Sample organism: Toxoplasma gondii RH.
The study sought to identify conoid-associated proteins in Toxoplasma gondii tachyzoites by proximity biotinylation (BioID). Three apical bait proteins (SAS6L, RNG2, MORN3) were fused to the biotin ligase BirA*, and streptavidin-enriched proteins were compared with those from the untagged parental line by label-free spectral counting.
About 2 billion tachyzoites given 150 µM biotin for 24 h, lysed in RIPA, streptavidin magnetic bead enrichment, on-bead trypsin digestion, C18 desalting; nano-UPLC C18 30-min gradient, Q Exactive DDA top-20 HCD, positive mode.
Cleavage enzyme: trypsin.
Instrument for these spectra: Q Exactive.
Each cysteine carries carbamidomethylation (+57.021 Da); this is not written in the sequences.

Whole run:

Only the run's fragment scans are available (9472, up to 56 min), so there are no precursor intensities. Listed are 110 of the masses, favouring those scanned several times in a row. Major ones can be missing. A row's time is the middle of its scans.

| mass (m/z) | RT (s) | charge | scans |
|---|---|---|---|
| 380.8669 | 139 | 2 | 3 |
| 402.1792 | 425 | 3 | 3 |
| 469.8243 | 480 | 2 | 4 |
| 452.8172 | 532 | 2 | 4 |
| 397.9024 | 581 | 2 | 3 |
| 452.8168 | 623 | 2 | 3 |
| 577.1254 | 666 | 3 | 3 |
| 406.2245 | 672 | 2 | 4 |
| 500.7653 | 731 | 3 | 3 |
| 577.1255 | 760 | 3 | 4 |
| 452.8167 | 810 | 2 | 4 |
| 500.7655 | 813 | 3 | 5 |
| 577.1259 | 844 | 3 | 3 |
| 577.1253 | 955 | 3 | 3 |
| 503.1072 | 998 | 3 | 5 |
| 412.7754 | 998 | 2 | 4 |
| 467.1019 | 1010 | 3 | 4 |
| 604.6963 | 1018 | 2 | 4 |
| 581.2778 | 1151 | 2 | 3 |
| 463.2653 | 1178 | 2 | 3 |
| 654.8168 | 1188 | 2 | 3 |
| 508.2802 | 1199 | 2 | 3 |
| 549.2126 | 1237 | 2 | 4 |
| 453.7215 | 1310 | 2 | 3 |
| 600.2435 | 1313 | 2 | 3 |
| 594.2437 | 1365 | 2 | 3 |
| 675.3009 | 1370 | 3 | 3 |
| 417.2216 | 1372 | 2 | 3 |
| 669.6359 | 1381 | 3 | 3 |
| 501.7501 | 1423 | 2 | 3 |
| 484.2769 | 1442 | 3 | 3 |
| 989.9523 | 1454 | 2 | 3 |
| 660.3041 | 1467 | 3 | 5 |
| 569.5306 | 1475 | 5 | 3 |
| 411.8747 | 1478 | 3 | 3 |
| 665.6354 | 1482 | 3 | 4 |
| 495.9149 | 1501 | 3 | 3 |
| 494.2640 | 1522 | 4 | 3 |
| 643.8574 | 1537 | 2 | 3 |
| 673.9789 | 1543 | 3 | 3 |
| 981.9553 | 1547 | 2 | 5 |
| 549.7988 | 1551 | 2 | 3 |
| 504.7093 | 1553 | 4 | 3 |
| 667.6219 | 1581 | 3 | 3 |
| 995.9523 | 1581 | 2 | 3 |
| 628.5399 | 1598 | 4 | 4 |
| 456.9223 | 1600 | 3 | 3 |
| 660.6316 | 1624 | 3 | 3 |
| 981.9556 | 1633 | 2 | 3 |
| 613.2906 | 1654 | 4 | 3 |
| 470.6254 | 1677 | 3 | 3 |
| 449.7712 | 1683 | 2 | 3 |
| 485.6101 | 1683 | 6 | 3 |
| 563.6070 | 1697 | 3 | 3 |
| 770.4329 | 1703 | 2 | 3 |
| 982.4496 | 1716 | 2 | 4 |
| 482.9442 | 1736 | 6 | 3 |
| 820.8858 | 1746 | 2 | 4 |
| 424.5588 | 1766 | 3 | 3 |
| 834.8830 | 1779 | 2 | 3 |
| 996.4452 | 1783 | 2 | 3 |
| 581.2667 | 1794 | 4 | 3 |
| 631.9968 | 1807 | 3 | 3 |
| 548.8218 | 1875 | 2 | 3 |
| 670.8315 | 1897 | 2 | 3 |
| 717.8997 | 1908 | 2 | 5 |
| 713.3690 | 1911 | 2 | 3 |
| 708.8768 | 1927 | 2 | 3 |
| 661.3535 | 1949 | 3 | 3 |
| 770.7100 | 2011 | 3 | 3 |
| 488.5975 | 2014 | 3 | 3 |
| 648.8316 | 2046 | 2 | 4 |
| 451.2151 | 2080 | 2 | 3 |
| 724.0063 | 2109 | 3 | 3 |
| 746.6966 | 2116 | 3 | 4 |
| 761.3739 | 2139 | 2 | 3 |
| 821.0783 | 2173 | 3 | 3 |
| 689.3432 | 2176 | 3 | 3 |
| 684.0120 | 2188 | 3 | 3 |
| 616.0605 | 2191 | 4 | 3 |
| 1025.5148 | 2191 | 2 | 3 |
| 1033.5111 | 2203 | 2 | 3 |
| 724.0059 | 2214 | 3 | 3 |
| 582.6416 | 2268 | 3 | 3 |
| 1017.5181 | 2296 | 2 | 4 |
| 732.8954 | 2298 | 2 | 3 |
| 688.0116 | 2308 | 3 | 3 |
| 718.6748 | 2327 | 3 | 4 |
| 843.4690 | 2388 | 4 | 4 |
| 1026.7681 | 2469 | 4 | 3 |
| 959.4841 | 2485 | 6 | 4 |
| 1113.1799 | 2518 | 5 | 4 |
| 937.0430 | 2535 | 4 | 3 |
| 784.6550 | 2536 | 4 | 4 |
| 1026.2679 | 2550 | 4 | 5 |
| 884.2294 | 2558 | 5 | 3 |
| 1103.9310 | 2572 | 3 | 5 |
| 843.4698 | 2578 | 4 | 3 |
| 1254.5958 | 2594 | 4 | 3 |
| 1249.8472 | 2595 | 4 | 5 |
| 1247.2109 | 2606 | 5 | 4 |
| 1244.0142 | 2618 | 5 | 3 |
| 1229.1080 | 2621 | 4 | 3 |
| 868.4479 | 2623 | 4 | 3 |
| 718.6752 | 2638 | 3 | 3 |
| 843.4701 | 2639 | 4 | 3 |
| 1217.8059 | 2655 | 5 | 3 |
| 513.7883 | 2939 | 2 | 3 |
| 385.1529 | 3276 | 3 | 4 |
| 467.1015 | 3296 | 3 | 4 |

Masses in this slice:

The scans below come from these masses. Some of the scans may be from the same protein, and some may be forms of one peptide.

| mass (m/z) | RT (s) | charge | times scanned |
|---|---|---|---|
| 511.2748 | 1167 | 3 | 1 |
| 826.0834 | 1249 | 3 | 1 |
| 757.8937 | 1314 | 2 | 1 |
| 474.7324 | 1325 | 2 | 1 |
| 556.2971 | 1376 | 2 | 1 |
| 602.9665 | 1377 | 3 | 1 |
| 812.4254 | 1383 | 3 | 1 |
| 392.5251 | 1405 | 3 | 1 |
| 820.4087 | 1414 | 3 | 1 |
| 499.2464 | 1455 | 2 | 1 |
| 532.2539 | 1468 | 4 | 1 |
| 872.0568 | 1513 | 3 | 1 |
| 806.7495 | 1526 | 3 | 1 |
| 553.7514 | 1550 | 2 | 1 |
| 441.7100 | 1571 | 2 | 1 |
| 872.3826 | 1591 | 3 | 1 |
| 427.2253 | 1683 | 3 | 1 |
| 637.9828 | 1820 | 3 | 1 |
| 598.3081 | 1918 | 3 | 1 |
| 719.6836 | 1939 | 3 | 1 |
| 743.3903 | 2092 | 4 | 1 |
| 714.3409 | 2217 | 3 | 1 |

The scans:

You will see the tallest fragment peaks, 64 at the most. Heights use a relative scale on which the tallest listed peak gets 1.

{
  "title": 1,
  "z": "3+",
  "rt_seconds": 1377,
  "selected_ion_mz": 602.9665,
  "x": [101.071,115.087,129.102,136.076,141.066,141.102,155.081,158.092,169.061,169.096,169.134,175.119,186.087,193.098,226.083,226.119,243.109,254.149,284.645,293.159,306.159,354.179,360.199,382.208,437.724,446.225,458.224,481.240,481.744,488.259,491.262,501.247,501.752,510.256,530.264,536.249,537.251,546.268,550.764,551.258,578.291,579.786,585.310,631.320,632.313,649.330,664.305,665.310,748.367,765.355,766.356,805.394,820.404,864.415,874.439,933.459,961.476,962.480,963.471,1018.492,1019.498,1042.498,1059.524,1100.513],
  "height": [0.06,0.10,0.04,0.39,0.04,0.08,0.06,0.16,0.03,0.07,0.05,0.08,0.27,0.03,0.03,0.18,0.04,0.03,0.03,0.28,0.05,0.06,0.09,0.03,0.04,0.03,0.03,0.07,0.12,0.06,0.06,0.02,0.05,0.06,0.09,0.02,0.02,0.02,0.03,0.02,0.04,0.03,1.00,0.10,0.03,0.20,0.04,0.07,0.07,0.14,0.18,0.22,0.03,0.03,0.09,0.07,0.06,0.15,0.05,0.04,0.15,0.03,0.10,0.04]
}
Annotated peaks: immonium Q = 101.071, immonium Y = 136.076, a2 = 141.102, y1-NH3 = 158.092, b2 = 169.096, y1 = 175.119, int. QG = 186.087, int. PQ = 226.119, int. QGG = 243.109, y6-NH3^2 = 284.645, y6^2 = 293.159, int. PQQ = 354.179, y4 = 360.199, int. PPQGT = 481.240, y5 = 488.259, b5 = 491.262, int. PPPQGT = 578.291, y11^2 = 579.786, y6 = 585.310, b7-H2O = 631.320, b7 = 649.330, y7 = 748.367, y8 = 805.394, b9 = 874.439, y9 = 933.459, b11-NH3 = 1042.498, b11 = 1059.524
First choice: APPPQGTPQQGYPQGGAR (prob. 99%)

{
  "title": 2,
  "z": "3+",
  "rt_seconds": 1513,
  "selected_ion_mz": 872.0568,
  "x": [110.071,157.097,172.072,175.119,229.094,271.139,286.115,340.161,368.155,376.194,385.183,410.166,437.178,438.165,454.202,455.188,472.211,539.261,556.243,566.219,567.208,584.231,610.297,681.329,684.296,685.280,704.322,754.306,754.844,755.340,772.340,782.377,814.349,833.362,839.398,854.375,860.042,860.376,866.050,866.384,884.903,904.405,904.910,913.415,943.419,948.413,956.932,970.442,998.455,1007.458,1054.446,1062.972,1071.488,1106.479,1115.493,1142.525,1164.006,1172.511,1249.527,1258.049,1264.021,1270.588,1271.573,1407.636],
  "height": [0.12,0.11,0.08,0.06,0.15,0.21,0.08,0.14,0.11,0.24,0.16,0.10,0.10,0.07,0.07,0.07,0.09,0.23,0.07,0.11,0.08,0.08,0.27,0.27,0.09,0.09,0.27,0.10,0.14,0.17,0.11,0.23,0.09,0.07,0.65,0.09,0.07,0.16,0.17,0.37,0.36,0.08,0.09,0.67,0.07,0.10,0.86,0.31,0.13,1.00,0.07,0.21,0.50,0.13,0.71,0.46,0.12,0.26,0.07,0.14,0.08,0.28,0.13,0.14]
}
Annotated peaks: immonium H = 110.071, b2 = 157.097, int. GN = 172.072, y1 = 175.119, int. NN = 229.094, b3 = 271.139, int. GNN = 286.115, b4-NH3 = 368.155, y4 = 376.194, b4 = 385.183, b5-H2O = 454.202, b5-NH3 = 455.188, b5 = 472.211, y5 = 539.261, b6-NH3 = 584.231, y6 = 610.297, y7 = 681.329, b7-H2O = 684.296, b7-NH3 = 685.280, y14^2 = 704.322, y15^2 = 754.844, y15^2 M+1 = 755.340, b15^2 = 772.340, y8 = 782.377, b16-NH3^2 = 814.349, y9 = 839.398, p-H2O^3 = 866.050, p-NH3^3 = 866.384, y17^2 = 884.903, y18-H2O^2 = 904.405, y18-NH3^2 = 904.910, y18^2 = 913.415, b10 = 943.419, y19-NH3^2 = 948.413, y19^2 = 956.932, y10 = 970.442, y20-H2O^2 = 998.455, y20^2 = 1007.458, y11-NH3 = 1054.446, y21-H2O^2 = 1062.972, y11 = 1071.488, b11 = 1106.479, y22^2 = 1115.493, y12 = 1142.525, y23-NH3^2 = 1164.006, y23^2 = 1172.511, y25-NH3^2 = 1249.527, y25^2 = 1258.049, y13 = 1270.588, y14 = 1407.636
First choice: VGNNSETSGPYTHQATMGTAAYGSGR (prob. 99%)

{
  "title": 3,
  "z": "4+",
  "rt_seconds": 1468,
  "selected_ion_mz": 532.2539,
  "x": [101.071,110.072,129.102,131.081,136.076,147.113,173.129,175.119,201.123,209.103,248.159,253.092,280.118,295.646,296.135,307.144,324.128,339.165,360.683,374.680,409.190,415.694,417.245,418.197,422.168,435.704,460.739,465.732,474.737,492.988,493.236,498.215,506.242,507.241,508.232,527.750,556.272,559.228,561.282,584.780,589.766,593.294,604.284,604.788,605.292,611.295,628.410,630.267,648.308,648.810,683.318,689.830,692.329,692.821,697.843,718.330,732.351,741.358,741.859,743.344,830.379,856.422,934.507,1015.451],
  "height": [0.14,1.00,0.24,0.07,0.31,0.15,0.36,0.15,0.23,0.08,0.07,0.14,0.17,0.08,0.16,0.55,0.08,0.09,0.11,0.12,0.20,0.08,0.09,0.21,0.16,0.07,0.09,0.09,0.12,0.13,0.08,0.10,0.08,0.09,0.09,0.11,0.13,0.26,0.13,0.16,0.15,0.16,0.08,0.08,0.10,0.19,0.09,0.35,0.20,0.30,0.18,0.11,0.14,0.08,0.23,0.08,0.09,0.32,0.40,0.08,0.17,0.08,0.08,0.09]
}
Annotated peaks: immonium Q = 101.071, immonium H = 110.072, y1-H2O = 129.102, a2 = 131.081, immonium Y = 136.076, y1 = 147.113, int. SL-CO = 173.129, int. SL = 201.123, int. HA = 209.103, int. HD = 253.092, y4^2 = 280.118, b3 = 296.135, y2 = 307.144, int. AHD = 324.128, b7^2 = 374.680, b8-H2O^2 = 409.190, y7^2 = 415.694, b8^2 = 418.197, y3 = 422.168, b9-H2O^2 = 465.732, b9^2 = 474.737, b5 = 498.215, y9^2 = 508.232, p-H2O^4 = 527.750, b10^2 = 556.272, y4 = 559.228, b11^2 = 584.780, y10^2 = 589.766, b6-H2O = 593.294, b6 = 611.295, y5 = 630.267, b12^2 = 648.810, b13-H2O^2 = 683.318, y12^2 = 689.830, b13^2 = 692.329, y6 = 743.344, y7 = 830.379, y9 = 1015.451
First choice: TGHAMLHSLYGQSLAHDCK (prob. 99%)

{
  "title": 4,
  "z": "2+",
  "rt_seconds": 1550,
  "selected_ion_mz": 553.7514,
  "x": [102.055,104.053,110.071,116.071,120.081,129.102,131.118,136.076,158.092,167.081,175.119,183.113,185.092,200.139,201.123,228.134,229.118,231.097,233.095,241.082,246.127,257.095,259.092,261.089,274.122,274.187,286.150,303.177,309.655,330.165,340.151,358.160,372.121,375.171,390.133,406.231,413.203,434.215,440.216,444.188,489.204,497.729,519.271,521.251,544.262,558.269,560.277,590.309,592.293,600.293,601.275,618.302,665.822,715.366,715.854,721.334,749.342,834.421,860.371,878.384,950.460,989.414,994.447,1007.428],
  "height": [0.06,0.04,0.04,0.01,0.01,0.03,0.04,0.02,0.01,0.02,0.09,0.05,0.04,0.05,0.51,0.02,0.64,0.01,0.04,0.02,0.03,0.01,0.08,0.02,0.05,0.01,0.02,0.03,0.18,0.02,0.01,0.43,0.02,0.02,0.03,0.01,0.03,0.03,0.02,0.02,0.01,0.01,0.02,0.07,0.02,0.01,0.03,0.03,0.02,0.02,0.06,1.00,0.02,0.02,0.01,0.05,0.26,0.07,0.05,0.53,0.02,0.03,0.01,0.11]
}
Annotated peaks: immonium E = 102.055, immonium M = 104.053, y1-NH3 = 158.092, int. PS-H2O = 167.081, y1 = 175.119, int. PS = 185.092, a2 = 201.123, b2 = 229.118, int. EE-CO = 231.097, int. EM-CO = 233.095, int. EE-H2O = 241.082, int. EE = 259.092, int. EM = 261.089, y2-NH3 = 286.150, y2 = 303.177, y5^2 = 309.655, a3 = 330.165, b3-H2O = 340.151, b3 = 358.160, int. EEM-H2O = 372.121, y6^2 = 375.171, int. EEM = 390.133, y3 = 434.215, int. PSMQ = 444.188, b4 = 489.204, y4 = 521.251, y5-H2O = 600.293, y5-NH3 = 601.275, y5 = 618.302, y6 = 749.342, y7-H2O = 860.371, y7 = 878.384, y8-H2O = 989.414, y8 = 1007.428
First choice: VEEMPSMQR (prob. 99%)

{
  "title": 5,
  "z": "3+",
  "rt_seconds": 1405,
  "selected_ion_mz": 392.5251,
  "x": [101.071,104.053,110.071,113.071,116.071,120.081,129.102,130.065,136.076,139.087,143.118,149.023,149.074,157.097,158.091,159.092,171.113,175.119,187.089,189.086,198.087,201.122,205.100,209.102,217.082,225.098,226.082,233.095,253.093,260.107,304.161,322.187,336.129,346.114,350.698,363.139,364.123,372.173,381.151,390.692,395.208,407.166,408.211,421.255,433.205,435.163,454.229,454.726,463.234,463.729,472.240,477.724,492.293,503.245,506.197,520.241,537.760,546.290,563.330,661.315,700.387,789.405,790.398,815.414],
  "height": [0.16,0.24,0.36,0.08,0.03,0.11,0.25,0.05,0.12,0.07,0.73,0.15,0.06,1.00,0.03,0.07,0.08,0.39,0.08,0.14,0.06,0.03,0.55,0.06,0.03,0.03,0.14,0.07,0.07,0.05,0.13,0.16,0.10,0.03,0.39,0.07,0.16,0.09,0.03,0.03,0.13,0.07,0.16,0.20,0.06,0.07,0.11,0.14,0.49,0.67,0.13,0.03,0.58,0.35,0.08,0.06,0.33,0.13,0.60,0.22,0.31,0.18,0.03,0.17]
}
Annotated peaks: immonium Q = 101.071, immonium M = 104.053, immonium H = 110.071, immonium F = 120.081, int. AV-CO = 143.118, y1-NH3 = 158.091, int. AV = 171.113, y1 = 175.119, a2 = 205.100, int. HA = 209.102, int. DH-CO = 225.098, b2 = 233.095, int. DH = 253.093, int. MQ = 260.107, y2 = 322.187, y6^2 = 350.698, int. QDH = 381.151, y7^2 = 408.211, y3 = 421.255, y8-H2O^2 = 463.234, y8-NH3^2 = 463.729, y8^2 = 472.240, y4 = 492.293, y9^2 = 537.760, y5 = 563.330, y6 = 700.387, y7 = 815.414
First choice: TMQDHAAVFR (prob. 99%)

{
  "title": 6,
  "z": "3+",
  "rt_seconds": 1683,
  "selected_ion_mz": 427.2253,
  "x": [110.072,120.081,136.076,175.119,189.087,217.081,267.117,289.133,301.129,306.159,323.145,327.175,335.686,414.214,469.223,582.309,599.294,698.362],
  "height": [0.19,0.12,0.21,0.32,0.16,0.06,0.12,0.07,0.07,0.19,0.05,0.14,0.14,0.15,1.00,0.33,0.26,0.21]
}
Annotated peaks: immonium H = 110.072, immonium Y = 136.076, y1 = 175.119, y2-NH3 = 289.133, int. YH = 301.129, y2 = 306.159, int. HAN = 323.145, b3 = 414.214, y3 = 469.223, y4 = 582.309, b5 = 599.294, b6 = 698.362
First choice: LYHANVLYMR (prob. 99%)

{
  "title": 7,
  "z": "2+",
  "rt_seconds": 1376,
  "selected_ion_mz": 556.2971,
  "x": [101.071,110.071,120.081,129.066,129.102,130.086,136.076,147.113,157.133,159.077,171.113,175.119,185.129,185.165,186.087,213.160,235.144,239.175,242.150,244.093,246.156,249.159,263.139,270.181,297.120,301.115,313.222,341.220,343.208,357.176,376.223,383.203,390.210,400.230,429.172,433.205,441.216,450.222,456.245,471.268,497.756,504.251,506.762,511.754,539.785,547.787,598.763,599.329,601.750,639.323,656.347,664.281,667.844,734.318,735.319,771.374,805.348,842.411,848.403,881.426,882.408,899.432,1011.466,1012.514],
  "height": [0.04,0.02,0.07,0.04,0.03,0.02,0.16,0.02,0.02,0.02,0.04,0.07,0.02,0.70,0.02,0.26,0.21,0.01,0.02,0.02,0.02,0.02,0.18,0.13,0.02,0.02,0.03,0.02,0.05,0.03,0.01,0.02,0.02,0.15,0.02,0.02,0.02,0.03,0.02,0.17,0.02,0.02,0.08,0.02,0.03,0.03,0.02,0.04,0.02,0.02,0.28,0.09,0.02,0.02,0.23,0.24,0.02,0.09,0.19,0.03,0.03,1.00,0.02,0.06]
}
Annotated peaks: immonium Q = 101.071, int. GA = 129.066, int. LG = 171.113, y1 = 175.119, a2 = 185.165, int. GQ = 186.087, b2 = 213.160, int. LGA = 242.150, int. GAD = 244.093, y2 = 246.156, b3 = 270.181, int. DGQ = 301.115, a4 = 313.222, b4 = 341.220, y3 = 343.208, int. LGAD = 357.176, y4-NH3 = 383.203, y4 = 400.230, y10-H2O^2 = 441.216, y10^2 = 450.222, b5 = 456.245, y5 = 471.268, y11-H2O^2 = 497.756, y11^2 = 506.762, p-NH3^2 = 547.787, y6 = 599.329, y7-NH3 = 639.323, y7 = 656.347, y8 = 771.374, y9 = 842.411, y10-H2O = 881.426, y10-NH3 = 882.408, y10 = 899.432, y11 = 1012.514
First choice: VLGADGQAGPAR (prob. 99%)
Probably mixed in: VYIACNSGAR (2+, m/z 555.77): b2 = 263.139, b3 = 376.223, y4 = 390.210, y5 = 504.251, y6 = 664.281, y7 = 735.319, y8 = 848.403, y9 = 1011.466

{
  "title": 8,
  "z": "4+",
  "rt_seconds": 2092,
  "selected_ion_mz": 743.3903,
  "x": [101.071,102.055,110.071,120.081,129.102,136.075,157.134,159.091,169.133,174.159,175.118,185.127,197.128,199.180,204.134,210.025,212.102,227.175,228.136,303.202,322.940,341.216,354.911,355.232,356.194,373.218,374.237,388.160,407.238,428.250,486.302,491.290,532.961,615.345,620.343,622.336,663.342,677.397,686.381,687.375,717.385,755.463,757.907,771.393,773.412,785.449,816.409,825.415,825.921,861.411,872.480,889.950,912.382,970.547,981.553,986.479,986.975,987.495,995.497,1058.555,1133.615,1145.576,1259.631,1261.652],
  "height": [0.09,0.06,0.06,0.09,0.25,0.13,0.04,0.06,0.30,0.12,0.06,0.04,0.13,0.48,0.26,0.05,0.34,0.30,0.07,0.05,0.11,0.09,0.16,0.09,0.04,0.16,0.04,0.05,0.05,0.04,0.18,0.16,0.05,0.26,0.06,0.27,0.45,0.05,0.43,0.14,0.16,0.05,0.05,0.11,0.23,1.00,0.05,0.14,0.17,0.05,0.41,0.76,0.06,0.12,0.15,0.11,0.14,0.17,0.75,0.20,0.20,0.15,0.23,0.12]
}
Annotated peaks: immonium E = 102.055, immonium H = 110.071, int. PV-CO = 169.133, y1 = 175.118, int. PV = 197.128, int. PN = 212.102, y3-NH3 = 356.194, y3 = 373.218, b4 = 407.238, y4 = 486.302, y9^2 = 491.290, y5 = 615.345, y6 = 686.381, b13^2 = 717.385, y7 = 785.449, b15-H2O^2 = 816.409, b15^2 = 825.415, b15^2 M+1 = 825.921, b16^2 = 889.950, b18-H2O^2 = 986.479, b18-NH3^2 = 986.975, b18^2 = 995.497
First choice: AVVHSLVDVDRLESEEPNPVVAELPTR (prob. 90%)

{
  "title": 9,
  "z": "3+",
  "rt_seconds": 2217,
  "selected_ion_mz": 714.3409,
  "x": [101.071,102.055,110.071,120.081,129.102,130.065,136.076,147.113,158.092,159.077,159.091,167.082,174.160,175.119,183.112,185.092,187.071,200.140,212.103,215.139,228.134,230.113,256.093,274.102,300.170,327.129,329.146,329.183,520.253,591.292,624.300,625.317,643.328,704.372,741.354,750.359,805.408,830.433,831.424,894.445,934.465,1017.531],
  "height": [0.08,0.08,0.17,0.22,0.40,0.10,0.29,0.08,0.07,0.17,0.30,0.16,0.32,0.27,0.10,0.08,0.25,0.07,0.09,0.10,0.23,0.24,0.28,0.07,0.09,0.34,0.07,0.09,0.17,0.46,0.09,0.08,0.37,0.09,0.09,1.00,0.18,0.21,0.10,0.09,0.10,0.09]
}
Annotated peaks: immonium E = 102.055, y1-NH3 = 158.092, a2 = 159.077, int. PS-H2O = 167.082, y1 = 175.119, int. PS = 185.092, b2 = 187.071, int. PN = 212.103, int. TL = 215.139, int. ASA = 230.113, b3-H2O = 256.093, b3 = 274.102, b4-H2O = 327.129, y4 = 520.253, y5 = 591.292, b7-H2O = 624.300, y6 = 704.372, y14-H2O^2 = 741.354, y14^2 = 750.359, y8 = 934.465
First choice: DASAPSLPPNAGEETLAMVDR (prob. 90%)

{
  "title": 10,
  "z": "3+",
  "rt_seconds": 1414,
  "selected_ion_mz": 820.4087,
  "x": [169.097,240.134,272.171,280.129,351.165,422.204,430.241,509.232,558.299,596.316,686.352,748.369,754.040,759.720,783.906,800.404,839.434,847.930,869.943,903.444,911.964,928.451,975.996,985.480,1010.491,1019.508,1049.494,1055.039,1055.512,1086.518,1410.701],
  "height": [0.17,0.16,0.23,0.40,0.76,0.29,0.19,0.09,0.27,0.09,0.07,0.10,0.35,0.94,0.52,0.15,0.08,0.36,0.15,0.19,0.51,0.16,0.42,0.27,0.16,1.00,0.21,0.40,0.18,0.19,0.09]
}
Annotated peaks: int. AP = 169.097, int. APA = 240.134, y2 = 272.171, b3 = 280.129, b4 = 351.165, b5 = 422.204, y4 = 430.241, b6 = 509.232, y6 = 558.299, y7 = 686.352, y23^3 = 759.720, y16^2 = 783.906, y8 = 800.404, y17-NH3^2 = 839.434, y17^2 = 847.930, y18-NH3^2 = 903.444, y18^2 = 911.964, y10 = 928.451, y19^2 = 975.996, y11 = 985.480, y20-H2O^2 = 1010.491, y20^2 = 1019.508, b10 = 1049.494, y21^2 = 1055.039, y12 = 1086.518, y15 = 1410.701
First choice: [-17.0265]-QAPAASQQQRPVQTGGANQGAGTPR (prob. 99%)

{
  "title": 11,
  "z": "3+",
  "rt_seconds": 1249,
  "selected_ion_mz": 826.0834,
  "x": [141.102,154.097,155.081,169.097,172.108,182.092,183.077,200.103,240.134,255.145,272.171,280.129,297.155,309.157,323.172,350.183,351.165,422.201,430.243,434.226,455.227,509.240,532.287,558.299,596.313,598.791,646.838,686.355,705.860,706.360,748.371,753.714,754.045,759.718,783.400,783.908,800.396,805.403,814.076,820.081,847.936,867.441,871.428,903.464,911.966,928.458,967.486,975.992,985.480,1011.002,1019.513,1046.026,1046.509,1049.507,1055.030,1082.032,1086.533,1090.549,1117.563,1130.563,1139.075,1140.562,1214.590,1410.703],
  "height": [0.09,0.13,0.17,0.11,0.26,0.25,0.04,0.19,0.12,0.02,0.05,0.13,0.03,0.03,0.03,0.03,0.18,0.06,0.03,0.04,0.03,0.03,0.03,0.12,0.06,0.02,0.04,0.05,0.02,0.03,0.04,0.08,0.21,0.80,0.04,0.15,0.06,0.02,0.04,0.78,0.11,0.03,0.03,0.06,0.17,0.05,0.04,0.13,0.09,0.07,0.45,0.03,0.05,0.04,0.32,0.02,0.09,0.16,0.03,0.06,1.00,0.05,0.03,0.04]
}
Against scan 10, the neutral mass is about 17.02 Da heavier. Recurring here: scan 10's y15, y16^2, y17^2, y18^2, y19^2, y20^2, y21^2 and y23^3. Shifted by that mass: that scan's b3 to 297.155.
Annotated peaks: int. AP-CO = 141.102, int. AP = 169.097, a2 = 172.108, b2-H2O = 182.092, b2-NH3 = 183.077, b2 = 200.103, int. APA = 240.134, y2-NH3 = 255.145, y2 = 272.171, b3-NH3 = 280.129, b3 = 297.155, b4-H2O = 350.183, b4-NH3 = 351.165, b5-NH3 = 422.201, y4 = 430.243, int. PAASQ = 455.227, b6-NH3 = 509.240, y6 = 558.299, y13-H2O^2 = 598.791, y7 = 686.355, y15^2 = 705.860, y15^2 M+1 = 706.360, y23^3 = 759.718, y24^3 = 783.400, y16^2 = 783.908, y8 = 800.396, p-H2O^3 = 820.081, y17^2 = 847.936, y18^2 = 911.966, y10 = 928.458, y19^2 = 975.992, y11 = 985.480, y20-NH3^2 = 1011.002, y20^2 = 1019.513, y21-H2O^2 = 1046.026, y21-NH3^2 = 1046.509, b10-NH3 = 1049.507, y21^2 = 1055.030, y22-NH3^2 = 1082.032, y12 = 1086.533, y22^2 = 1090.549, y23-NH3^2 = 1130.563, y23^2 = 1139.075, y13 = 1214.590, y15 = 1410.703
First choice: QAPAASQQQRPVQTGGANQGAGTPR (prob. 99%)

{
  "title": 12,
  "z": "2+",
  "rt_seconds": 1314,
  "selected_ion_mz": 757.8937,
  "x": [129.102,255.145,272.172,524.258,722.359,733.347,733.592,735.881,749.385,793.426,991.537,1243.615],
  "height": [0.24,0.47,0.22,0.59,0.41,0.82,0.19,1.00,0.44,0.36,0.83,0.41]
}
Annotated peaks: y2-NH3 = 255.145, y2 = 272.172, b4 = 524.258, b6 = 722.359, p-NH3^2 = 749.385, y7 = 793.426, y9 = 991.537, b11 = 1243.615
First choice: [-17.0265]-QQQRPTPPAQQPR (prob. 90%)

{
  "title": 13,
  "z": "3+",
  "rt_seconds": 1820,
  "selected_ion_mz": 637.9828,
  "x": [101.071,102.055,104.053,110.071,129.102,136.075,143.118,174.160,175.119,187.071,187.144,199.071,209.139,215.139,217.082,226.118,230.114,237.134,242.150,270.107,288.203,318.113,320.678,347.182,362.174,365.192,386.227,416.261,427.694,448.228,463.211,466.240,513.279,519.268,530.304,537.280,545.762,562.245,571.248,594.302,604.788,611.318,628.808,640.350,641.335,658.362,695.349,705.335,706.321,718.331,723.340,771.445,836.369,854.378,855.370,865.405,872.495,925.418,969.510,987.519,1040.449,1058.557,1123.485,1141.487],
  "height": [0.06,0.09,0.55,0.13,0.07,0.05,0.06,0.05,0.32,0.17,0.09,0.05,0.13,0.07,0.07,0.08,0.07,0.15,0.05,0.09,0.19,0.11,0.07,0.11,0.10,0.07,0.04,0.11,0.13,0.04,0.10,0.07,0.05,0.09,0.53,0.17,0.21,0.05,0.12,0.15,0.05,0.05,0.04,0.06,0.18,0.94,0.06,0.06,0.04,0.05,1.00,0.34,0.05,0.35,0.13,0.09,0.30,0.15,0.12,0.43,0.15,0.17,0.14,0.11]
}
Annotated peaks: immonium Q = 101.071, immonium E = 102.055, immonium M = 104.053, immonium H = 110.071, y1 = 175.119, int. GE = 187.071, int. TL-CO = 187.144, int. DT-H2O = 199.071, a2 = 209.139, int. TL = 215.139, int. DT = 217.082, int. QT = 230.114, b2 = 237.134, int. LQ = 242.150, y2 = 288.203, int. GEM = 318.113, b3-H2O = 347.182, b7^2 = 362.174, b3 = 365.192, y6^2 = 386.227, y3 = 416.261, b8^2 = 427.694, b4-H2O = 448.228, b9^2 = 463.211, b4 = 466.240, y4-NH3 = 513.279, b5-H2O = 519.268, y4 = 530.304, b5 = 537.280, b11-H2O^2 = 562.245, b11^2 = 571.248, b6 = 594.302, y5-NH3 = 641.335, y5 = 658.362, a7 = 695.349, b7-H2O = 705.335, b7-NH3 = 706.321, b7 = 723.340, y6 = 771.445, b8-H2O = 836.369, b8 = 854.378, y7 = 872.495, b9 = 925.418, y8-H2O = 969.510, y8 = 987.519, b10 = 1040.449, y9 = 1058.557, b11-H2O = 1123.485, b11 = 1141.487
First choice: HVQTAGEMADTLQNQLR (prob. 99%)

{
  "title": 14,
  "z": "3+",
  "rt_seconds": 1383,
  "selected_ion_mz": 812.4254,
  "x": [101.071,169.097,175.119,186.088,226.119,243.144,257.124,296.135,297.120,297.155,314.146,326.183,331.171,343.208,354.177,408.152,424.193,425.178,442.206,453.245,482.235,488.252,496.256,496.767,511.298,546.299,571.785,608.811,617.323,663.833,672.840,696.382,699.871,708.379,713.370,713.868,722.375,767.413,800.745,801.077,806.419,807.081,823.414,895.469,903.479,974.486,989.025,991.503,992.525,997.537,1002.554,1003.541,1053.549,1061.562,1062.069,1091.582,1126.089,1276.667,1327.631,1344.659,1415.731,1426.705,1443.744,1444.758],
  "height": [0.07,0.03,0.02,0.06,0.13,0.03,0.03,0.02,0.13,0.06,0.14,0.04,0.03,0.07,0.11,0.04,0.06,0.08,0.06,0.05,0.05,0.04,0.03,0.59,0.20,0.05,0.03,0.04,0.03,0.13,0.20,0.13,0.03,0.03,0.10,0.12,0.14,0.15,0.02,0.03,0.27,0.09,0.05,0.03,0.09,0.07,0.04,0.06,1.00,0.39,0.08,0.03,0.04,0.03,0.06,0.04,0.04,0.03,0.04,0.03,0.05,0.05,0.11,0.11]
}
Annotated peaks: a1 = 101.071, int. PA = 169.097, y1 = 175.119, b2 = 186.088, int. QP = 226.119, int. QQ = 257.124, b3-H2O = 296.135, b3-NH3 = 297.120, int. PQA = 297.155, b3 = 314.146, y3-NH3 = 326.183, y3 = 343.208, int. QQP = 354.177, b4-H2O = 424.193, b4-NH3 = 425.178, b4 = 442.206, int. QVPQ = 453.245, int. QQPQ = 482.235, y10-NH3^2 = 488.252, b9^2 = 496.256, y10^2 = 496.767, y5 = 511.298, y11^2 = 546.299, b11-NH3^2 = 571.785, b12^2 = 608.811, b13-H2O^2 = 663.833, b13^2 = 672.840, y7 = 696.382, b14-H2O^2 = 713.370, b14-NH3^2 = 713.868, b14^2 = 722.375, y8 = 767.413, p-H2O^3 = 806.419, b7 = 823.414, y9 = 895.469, b9-NH3 = 974.486, y20-NH3^2 = 989.025, b9 = 991.503, y10 = 992.525, y20^2 = 997.537, y21^2 = 1061.562, y21^2 M+1 = 1062.069, y11 = 1091.582, y13 = 1276.667, b13-NH3 = 1327.631, b13 = 1344.659, b14-NH3 = 1426.705, b14 = 1443.744, y15 = 1444.758
First choice: QGQQPQRPAPAGQVPQAGQPAPAR (prob. 99%)

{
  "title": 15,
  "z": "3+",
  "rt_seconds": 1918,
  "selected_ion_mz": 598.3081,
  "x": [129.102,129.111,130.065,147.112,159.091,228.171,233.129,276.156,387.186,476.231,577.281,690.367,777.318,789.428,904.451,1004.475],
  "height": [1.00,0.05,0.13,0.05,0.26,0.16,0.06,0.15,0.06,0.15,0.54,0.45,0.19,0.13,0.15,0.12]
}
Annotated peaks: y1-H2O = 129.102, y1 = 147.112, immonium W = 159.091, b2 = 228.171, y2 = 276.156, y3-H2O = 387.186, y4 = 476.231, y5 = 577.281, y6 = 690.367, int. PYTNWD = 777.318, y7 = 789.428, y8 = 904.451, b8 = 1004.475
First choice: VKPYTNWDVLTAEEK (prob. 99%)

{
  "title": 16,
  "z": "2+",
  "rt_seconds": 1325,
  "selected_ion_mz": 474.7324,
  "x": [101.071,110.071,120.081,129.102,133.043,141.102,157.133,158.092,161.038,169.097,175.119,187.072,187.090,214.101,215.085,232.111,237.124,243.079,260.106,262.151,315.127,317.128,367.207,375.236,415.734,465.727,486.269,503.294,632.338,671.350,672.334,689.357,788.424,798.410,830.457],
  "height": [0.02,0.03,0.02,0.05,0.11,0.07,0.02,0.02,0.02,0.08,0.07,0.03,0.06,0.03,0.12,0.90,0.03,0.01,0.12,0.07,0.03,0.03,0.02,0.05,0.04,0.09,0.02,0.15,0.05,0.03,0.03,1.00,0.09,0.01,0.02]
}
Annotated peaks: immonium Q = 101.071, a1 = 133.043, y1-NH3 = 158.092, y1 = 175.119, int. GE = 187.072, a2 = 232.111, b2 = 260.106, y2 = 262.151, int. GEQ = 315.127, b3 = 317.128, y3 = 375.236, p-H2O^2 = 465.727, y4-NH3 = 486.269, y4 = 503.294, y5 = 632.338, y6-H2O = 671.350, y6-NH3 = 672.334, y6 = 689.357, y7 = 788.424
First choice: CVGEQLSR (prob. 99%)

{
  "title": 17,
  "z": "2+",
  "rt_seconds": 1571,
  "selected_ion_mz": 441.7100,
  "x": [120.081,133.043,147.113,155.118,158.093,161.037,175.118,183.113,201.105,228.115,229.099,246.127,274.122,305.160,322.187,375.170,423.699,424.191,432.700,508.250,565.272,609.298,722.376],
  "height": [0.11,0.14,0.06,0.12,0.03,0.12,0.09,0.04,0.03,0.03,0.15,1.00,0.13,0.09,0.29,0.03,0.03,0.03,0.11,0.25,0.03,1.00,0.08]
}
Annotated peaks: immonium F = 120.081, a1 = 133.043, y1-NH3 = 158.093, y1 = 175.118, a2 = 246.127, b2 = 274.122, y2-NH3 = 305.160, y2 = 322.187, b3 = 375.170, p-H2O^2 = 432.700, y4 = 508.250, y5 = 609.298, y6 = 722.376
First choice: CLTGEFR (prob. 99%)

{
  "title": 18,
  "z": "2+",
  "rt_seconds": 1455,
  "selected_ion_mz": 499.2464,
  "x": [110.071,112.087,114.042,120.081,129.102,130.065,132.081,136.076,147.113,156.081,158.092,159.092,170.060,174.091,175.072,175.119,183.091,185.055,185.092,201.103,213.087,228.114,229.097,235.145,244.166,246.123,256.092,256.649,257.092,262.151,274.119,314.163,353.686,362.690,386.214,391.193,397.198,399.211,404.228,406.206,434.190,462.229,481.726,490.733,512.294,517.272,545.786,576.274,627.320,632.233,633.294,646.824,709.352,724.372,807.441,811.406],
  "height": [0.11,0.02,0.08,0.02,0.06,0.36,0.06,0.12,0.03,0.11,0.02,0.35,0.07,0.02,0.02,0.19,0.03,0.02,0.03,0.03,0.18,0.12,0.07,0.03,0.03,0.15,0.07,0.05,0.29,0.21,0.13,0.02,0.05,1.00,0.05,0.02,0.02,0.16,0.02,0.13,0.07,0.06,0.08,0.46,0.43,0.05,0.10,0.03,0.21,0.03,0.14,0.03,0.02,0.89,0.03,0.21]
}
Annotated peaks: immonium H = 110.071, immonium R-NH3 = 112.087, y1-NH3 = 158.092, immonium W = 159.092, y1 = 175.119, int. SP = 185.092, int. PD = 213.087, a2 = 246.123, y4^2 = 256.649, y2 = 262.151, b2 = 274.119, y5^2 = 314.163, y6-H2O^2 = 353.686, y6^2 = 362.690, y7-H2O^2 = 397.198, y3 = 399.211, y7^2 = 406.206, p-NH3^2 = 490.733, y4 = 512.294, y5 = 627.320, y6 = 724.372, y7 = 811.406
First choice: WSPDLHSR (prob. 99%)

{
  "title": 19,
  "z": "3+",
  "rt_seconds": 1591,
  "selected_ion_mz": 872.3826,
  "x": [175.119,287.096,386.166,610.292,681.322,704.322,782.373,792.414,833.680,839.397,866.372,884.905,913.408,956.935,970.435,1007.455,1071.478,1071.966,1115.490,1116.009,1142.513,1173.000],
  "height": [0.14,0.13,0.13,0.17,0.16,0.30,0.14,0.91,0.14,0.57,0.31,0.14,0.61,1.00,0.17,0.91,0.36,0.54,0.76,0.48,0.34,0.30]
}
Against scan 2, this peptide measures about 0.98 Da heavier. Recurring here: scan 2's y11, y12, y14^2, y17^2, y18^2, y19^2, y20^2 and y22^2. Moved by the same mass, divided by the ion's charge: scan 2's b4 to 386.166, y23^2 to 1173.000.
Annotated peaks: y1 = 175.119, int. GNN[+0.9840] = 287.096, b4 = 386.166, y6 = 610.292, y7 = 681.322, y14^2 = 704.322, y8 = 782.373, y9 = 839.397, p-H2O^3 = 866.372, y17^2 = 884.905, y18^2 = 913.408, y19^2 = 956.935, y10 = 970.435, y20^2 = 1007.455, y11 = 1071.478, y21^2 = 1071.966, y22^2 = 1115.490, y12 = 1142.513, y23^2 = 1173.000
First choice: VGNN[+0.9840]SETSGPYTHQATMGTAAYGSGR (prob. 70%); alternatively VGN[+0.9840]NSETSGPYTHQATMGTAAYGSGR (prob. 15%)

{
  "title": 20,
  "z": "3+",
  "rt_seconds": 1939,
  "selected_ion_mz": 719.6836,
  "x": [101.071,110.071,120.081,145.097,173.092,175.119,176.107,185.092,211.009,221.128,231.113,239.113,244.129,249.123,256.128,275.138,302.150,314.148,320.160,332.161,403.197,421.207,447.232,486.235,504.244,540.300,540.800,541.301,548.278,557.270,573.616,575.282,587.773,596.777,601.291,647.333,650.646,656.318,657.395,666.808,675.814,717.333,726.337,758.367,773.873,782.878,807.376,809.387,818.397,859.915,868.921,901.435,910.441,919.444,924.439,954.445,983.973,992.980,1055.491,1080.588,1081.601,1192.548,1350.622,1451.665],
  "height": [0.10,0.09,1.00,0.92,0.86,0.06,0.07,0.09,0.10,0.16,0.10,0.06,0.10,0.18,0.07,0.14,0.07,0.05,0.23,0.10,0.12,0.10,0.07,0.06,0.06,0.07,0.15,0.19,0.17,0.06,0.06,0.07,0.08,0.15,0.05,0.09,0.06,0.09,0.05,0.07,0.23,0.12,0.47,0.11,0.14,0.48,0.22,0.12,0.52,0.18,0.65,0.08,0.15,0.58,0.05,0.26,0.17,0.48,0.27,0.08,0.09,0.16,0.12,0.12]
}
Annotated peaks: immonium H = 110.071, immonium F = 120.081, a2 = 145.097, b2 = 173.092, y1 = 175.119, int. FT-CO = 221.128, int. FT-H2O = 231.113, int. TH = 239.113, int. FT = 249.123, b3-H2O = 302.150, b3 = 320.160, b4-H2O = 403.197, b4 = 421.207, y4 = 447.232, b5-H2O = 504.244, y5 = 548.278, b6-H2O = 575.282, y10-H2O^2 = 587.773, y10^2 = 596.777, y12-H2O^2 = 666.808, y12^2 = 675.814, y13-H2O^2 = 717.333, y13^2 = 726.337, y14-H2O^2 = 773.873, y14^2 = 782.878, y7 = 807.376, y15-H2O^2 = 809.387, y15^2 = 818.397, y16-H2O^2 = 859.915, y16^2 = 868.921, y17-H2O^2 = 910.441, y17^2 = 919.444, y8 = 954.445, y18-H2O^2 = 983.973, y18^2 = 992.980, y9 = 1055.491, y10 = 1192.548, y12 = 1350.622, y13 = 1451.665
First choice: TAFTTALTGTHTFCVTNTGR (prob. 99%)

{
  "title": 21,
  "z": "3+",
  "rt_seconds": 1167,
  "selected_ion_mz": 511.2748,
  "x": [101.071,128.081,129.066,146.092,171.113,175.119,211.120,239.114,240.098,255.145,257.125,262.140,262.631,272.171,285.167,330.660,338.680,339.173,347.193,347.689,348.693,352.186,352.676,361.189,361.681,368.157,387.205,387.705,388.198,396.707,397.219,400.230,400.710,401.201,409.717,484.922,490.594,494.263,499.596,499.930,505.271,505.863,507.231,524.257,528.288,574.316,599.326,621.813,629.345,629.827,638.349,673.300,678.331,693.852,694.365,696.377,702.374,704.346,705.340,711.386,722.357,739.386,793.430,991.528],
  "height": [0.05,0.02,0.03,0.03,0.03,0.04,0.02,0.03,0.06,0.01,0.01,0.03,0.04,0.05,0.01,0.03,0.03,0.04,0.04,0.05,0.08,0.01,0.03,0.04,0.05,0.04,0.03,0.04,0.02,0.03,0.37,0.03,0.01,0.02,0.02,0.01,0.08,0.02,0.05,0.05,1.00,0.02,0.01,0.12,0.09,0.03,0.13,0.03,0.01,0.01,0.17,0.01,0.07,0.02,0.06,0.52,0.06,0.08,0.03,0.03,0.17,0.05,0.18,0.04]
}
Relative to scan 12, the neutral mass is about 17.03 Da heavier. The peaks in common include that scan's y2, y7 and y9. Moved by the same mass: that scan's b6 to 739.386.
Annotated peaks: a1 = 101.071, y1 = 175.119, b2-H2O = 239.114, b2-NH3 = 240.098, y2-NH3 = 255.145, b2 = 257.125, b4-H2O^2 = 262.140, b4-NH3^2 = 262.631, y2 = 272.171, int. QR = 285.167, y6^2 = 348.693, b6-H2O^2 = 361.189, b6-NH3^2 = 361.681, b3-NH3 = 368.157, y7^2 = 397.219, y3 = 400.230, b7-H2O^2 = 409.717, p-H2O^3 = 505.271, b4-NH3 = 524.257, y4 = 528.288, y10^2 = 574.316, y5 = 599.326, y11-H2O^2 = 629.345, y6 = 696.377, y12^2 = 702.374, a6 = 711.386, b6-NH3 = 722.357, b6 = 739.386, y7 = 793.430, y9 = 991.528
First choice: QQQRPTPPAQQPR (prob. 99%)

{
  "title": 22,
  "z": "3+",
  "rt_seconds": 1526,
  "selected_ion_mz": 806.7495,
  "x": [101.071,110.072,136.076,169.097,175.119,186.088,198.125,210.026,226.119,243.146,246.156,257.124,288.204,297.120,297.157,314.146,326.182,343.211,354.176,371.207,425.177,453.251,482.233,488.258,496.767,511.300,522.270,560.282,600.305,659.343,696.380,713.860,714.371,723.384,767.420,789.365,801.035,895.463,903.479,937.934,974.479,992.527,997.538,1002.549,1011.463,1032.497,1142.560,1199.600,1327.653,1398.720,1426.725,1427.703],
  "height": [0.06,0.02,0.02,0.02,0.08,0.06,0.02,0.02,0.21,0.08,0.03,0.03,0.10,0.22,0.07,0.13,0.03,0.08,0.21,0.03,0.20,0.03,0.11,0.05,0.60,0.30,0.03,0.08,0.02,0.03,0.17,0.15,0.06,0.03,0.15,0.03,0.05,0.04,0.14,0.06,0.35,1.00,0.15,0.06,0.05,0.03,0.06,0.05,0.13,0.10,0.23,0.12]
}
Compared with scan 14, this peptide measures about 17.03 Da lighter. Recurring here: that scan's y3, y5, y7, y8, y9, y10, y10^2 and y20^2. Moved by the same mass, divided by the ion's charge: scan 14's b3 to 297.120, b4 to 425.177, b9 to 974.479, b12^2 to 600.305, b13 to 1327.653.
Annotated peaks: immonium Q = 101.071, int. PA = 169.097, y1 = 175.119, int. GQ = 186.088, int. QP-CO = 198.125, int. QP = 226.119, y2 = 246.156, int. QQ = 257.124, b3 = 297.120, int. PQA = 297.157, int. GQQ = 314.146, y3-NH3 = 326.182, y3 = 343.211, int. QQP = 354.176, b4 = 425.177, int. QQPQ = 482.233, y10-NH3^2 = 488.258, y10^2 = 496.767, y5 = 511.300, int. PAPAGQ = 522.270, b12^2 = 600.305, y7 = 696.380, b14^2 = 713.860, y15-NH3^2 = 714.371, y8 = 767.420, b7-NH3 = 789.365, y9 = 895.463, b9 = 974.479, y10 = 992.527, y20^2 = 997.538, b11 = 1142.560, b12 = 1199.600, b13 = 1327.653, a14 = 1398.720, b14 = 1426.725
First choice: [-17.0265]-QGQQPQRPAPAGQVPQAGQPAPAR (prob. 99%)

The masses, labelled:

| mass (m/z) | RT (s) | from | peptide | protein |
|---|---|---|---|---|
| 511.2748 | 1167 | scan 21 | QQQRPTPPAQQPR | Emp24/gp25L/p24 family protein (A0A7J6JWZ3) |
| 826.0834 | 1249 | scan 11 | QAPAASQQQRPVQTGGANQGAGTPR | Emp24/gp25L/p24 family protein (A0A7J6JWZ3) |
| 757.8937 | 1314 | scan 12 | [-17.0265]-QQQRPTPPAQQPR | Emp24/gp25L/p24 family protein (A0A7J6JWZ3) |
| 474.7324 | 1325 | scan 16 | CVGEQLSR | Emp24/gp25L/p24 family protein (B6KKN2) |
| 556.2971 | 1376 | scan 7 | VLGADGQAGPAR | Acyltransferase domain-containing protein (B9PM03) |
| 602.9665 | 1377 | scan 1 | APPPQGTPQQGYPQGGAR | Emp24/gp25L/p24 family protein (A0A7J6JWZ3) |
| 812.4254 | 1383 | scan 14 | QGQQPQRPAPAGQVPQAGQPAPAR | Emp24/gp25L/p24 family protein (A0A7J6JWZ3) |
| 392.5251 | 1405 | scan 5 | TMQDHAAVFR | Succinate dehydrogenase [ubiquinone] flavoprotein subunit, mitochondrial (B9PZU5) |
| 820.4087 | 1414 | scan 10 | [-17.0265]-QAPAASQQQRPVQTGGANQGAGTPR | Emp24/gp25L/p24 family protein (A0A7J6JWZ3) |
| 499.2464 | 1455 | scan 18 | WSPDLHSR | Glideosome-associated protein with multiple-membrane spans GAPM2B (B9PZW3) |
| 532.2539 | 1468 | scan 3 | TGHAMLHSLYGQSLAHDCK | Succinate dehydrogenase [ubiquinone] flavoprotein subunit, mitochondrial (B9PZU5) |
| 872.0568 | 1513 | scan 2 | VGNNSETSGPYTHQATMGTAAYGSGR | Glideosome-associated protein with multiple-membrane spans GAPM2B (B9PZW3) |
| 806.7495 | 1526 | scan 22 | [-17.0265]-QGQQPQRPAPAGQVPQAGQPAPAR | Emp24/gp25L/p24 family protein (A0A7J6JWZ3) |
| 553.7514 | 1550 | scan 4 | VEEMPSMQR | Glideosome-associated protein with multiple-membrane spans GAPM2B (B9PZW3) |
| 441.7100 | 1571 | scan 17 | CLTGEFR | Glideosome-associated protein with multiple-membrane spans GAPM2B (B9PZW3) |
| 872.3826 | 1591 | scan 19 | VGNN[+0.9840]SETSGPYTHQATMGTAAYGSGR (uncertain) | Glideosome-associated protein with multiple-membrane spans GAPM2B (B9PZW3) |
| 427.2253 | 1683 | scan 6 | LYHANVLYMR | Emp24/gp25L/p24 family protein (B6KKN2) |
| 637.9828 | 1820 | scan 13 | HVQTAGEMADTLQNQLR | Emp24/gp25L/p24 family protein (A0A7J6JWZ3) |
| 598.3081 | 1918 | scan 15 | VKPYTNWDVLTAEEK | Acyltransferase domain-containing protein (B9PM03) |
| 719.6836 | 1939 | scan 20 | TAFTTALTGTHTFCVTNTGR | Emp24/gp25L/p24 family protein (B6KKN2) |
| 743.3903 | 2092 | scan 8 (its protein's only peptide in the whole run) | AVVHSLVDVDRLESEEPNPVVAELPTR | ICE family protease (Caspase) p20 domain-containing protein (A0A125YJJ6) (rests on one peptide) |
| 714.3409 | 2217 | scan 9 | DASAPSLPPNAGEETLAMVDR | Succinate dehydrogenase [ubiquinone] flavoprotein subunit, mitochondrial (B9PZU5) |

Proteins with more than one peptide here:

- Scans 1, 10, 11, 12, 13, 14, 21 and 22: 5 peptides of Emp24/gp25L/p24 family protein (TGRH88_050260, A0A7J6JWZ3). These scans cover residues 277-294, 320-356, 391-415 and 614-630 of its 689 residues.
- Scans 2, 4, 17, 18 and 19: 4 peptides of Glideosome-associated protein with multiple-membrane spans GAPM2B (BN1205_000130, B9PZW3). These scans cover residues 304-311 and 323-364 of its 426 residues.
- Scans 3, 5 and 9: 3 peptides of Succinate dehydrogenase [ubiquinone] flavoprotein subunit, mitochondrial (BN1205_030210, B9PZU5). These scans cover residues 208-226, 498-518 and 538-547 of its 669 residues.
- Scans 6, 16 and 20: 3 peptides of Emp24/gp25L/p24 family protein (BN1205_083560, B6KKN2). These scans cover residues 60-67, 114-133 and 176-185 of its 234 residues.
- Scans 7 and 15: 2 peptides of Acyltransferase domain-containing protein (BN1205_064380, B9PM03). These scans cover residues 40-54 and 105-116 of its 388 residues.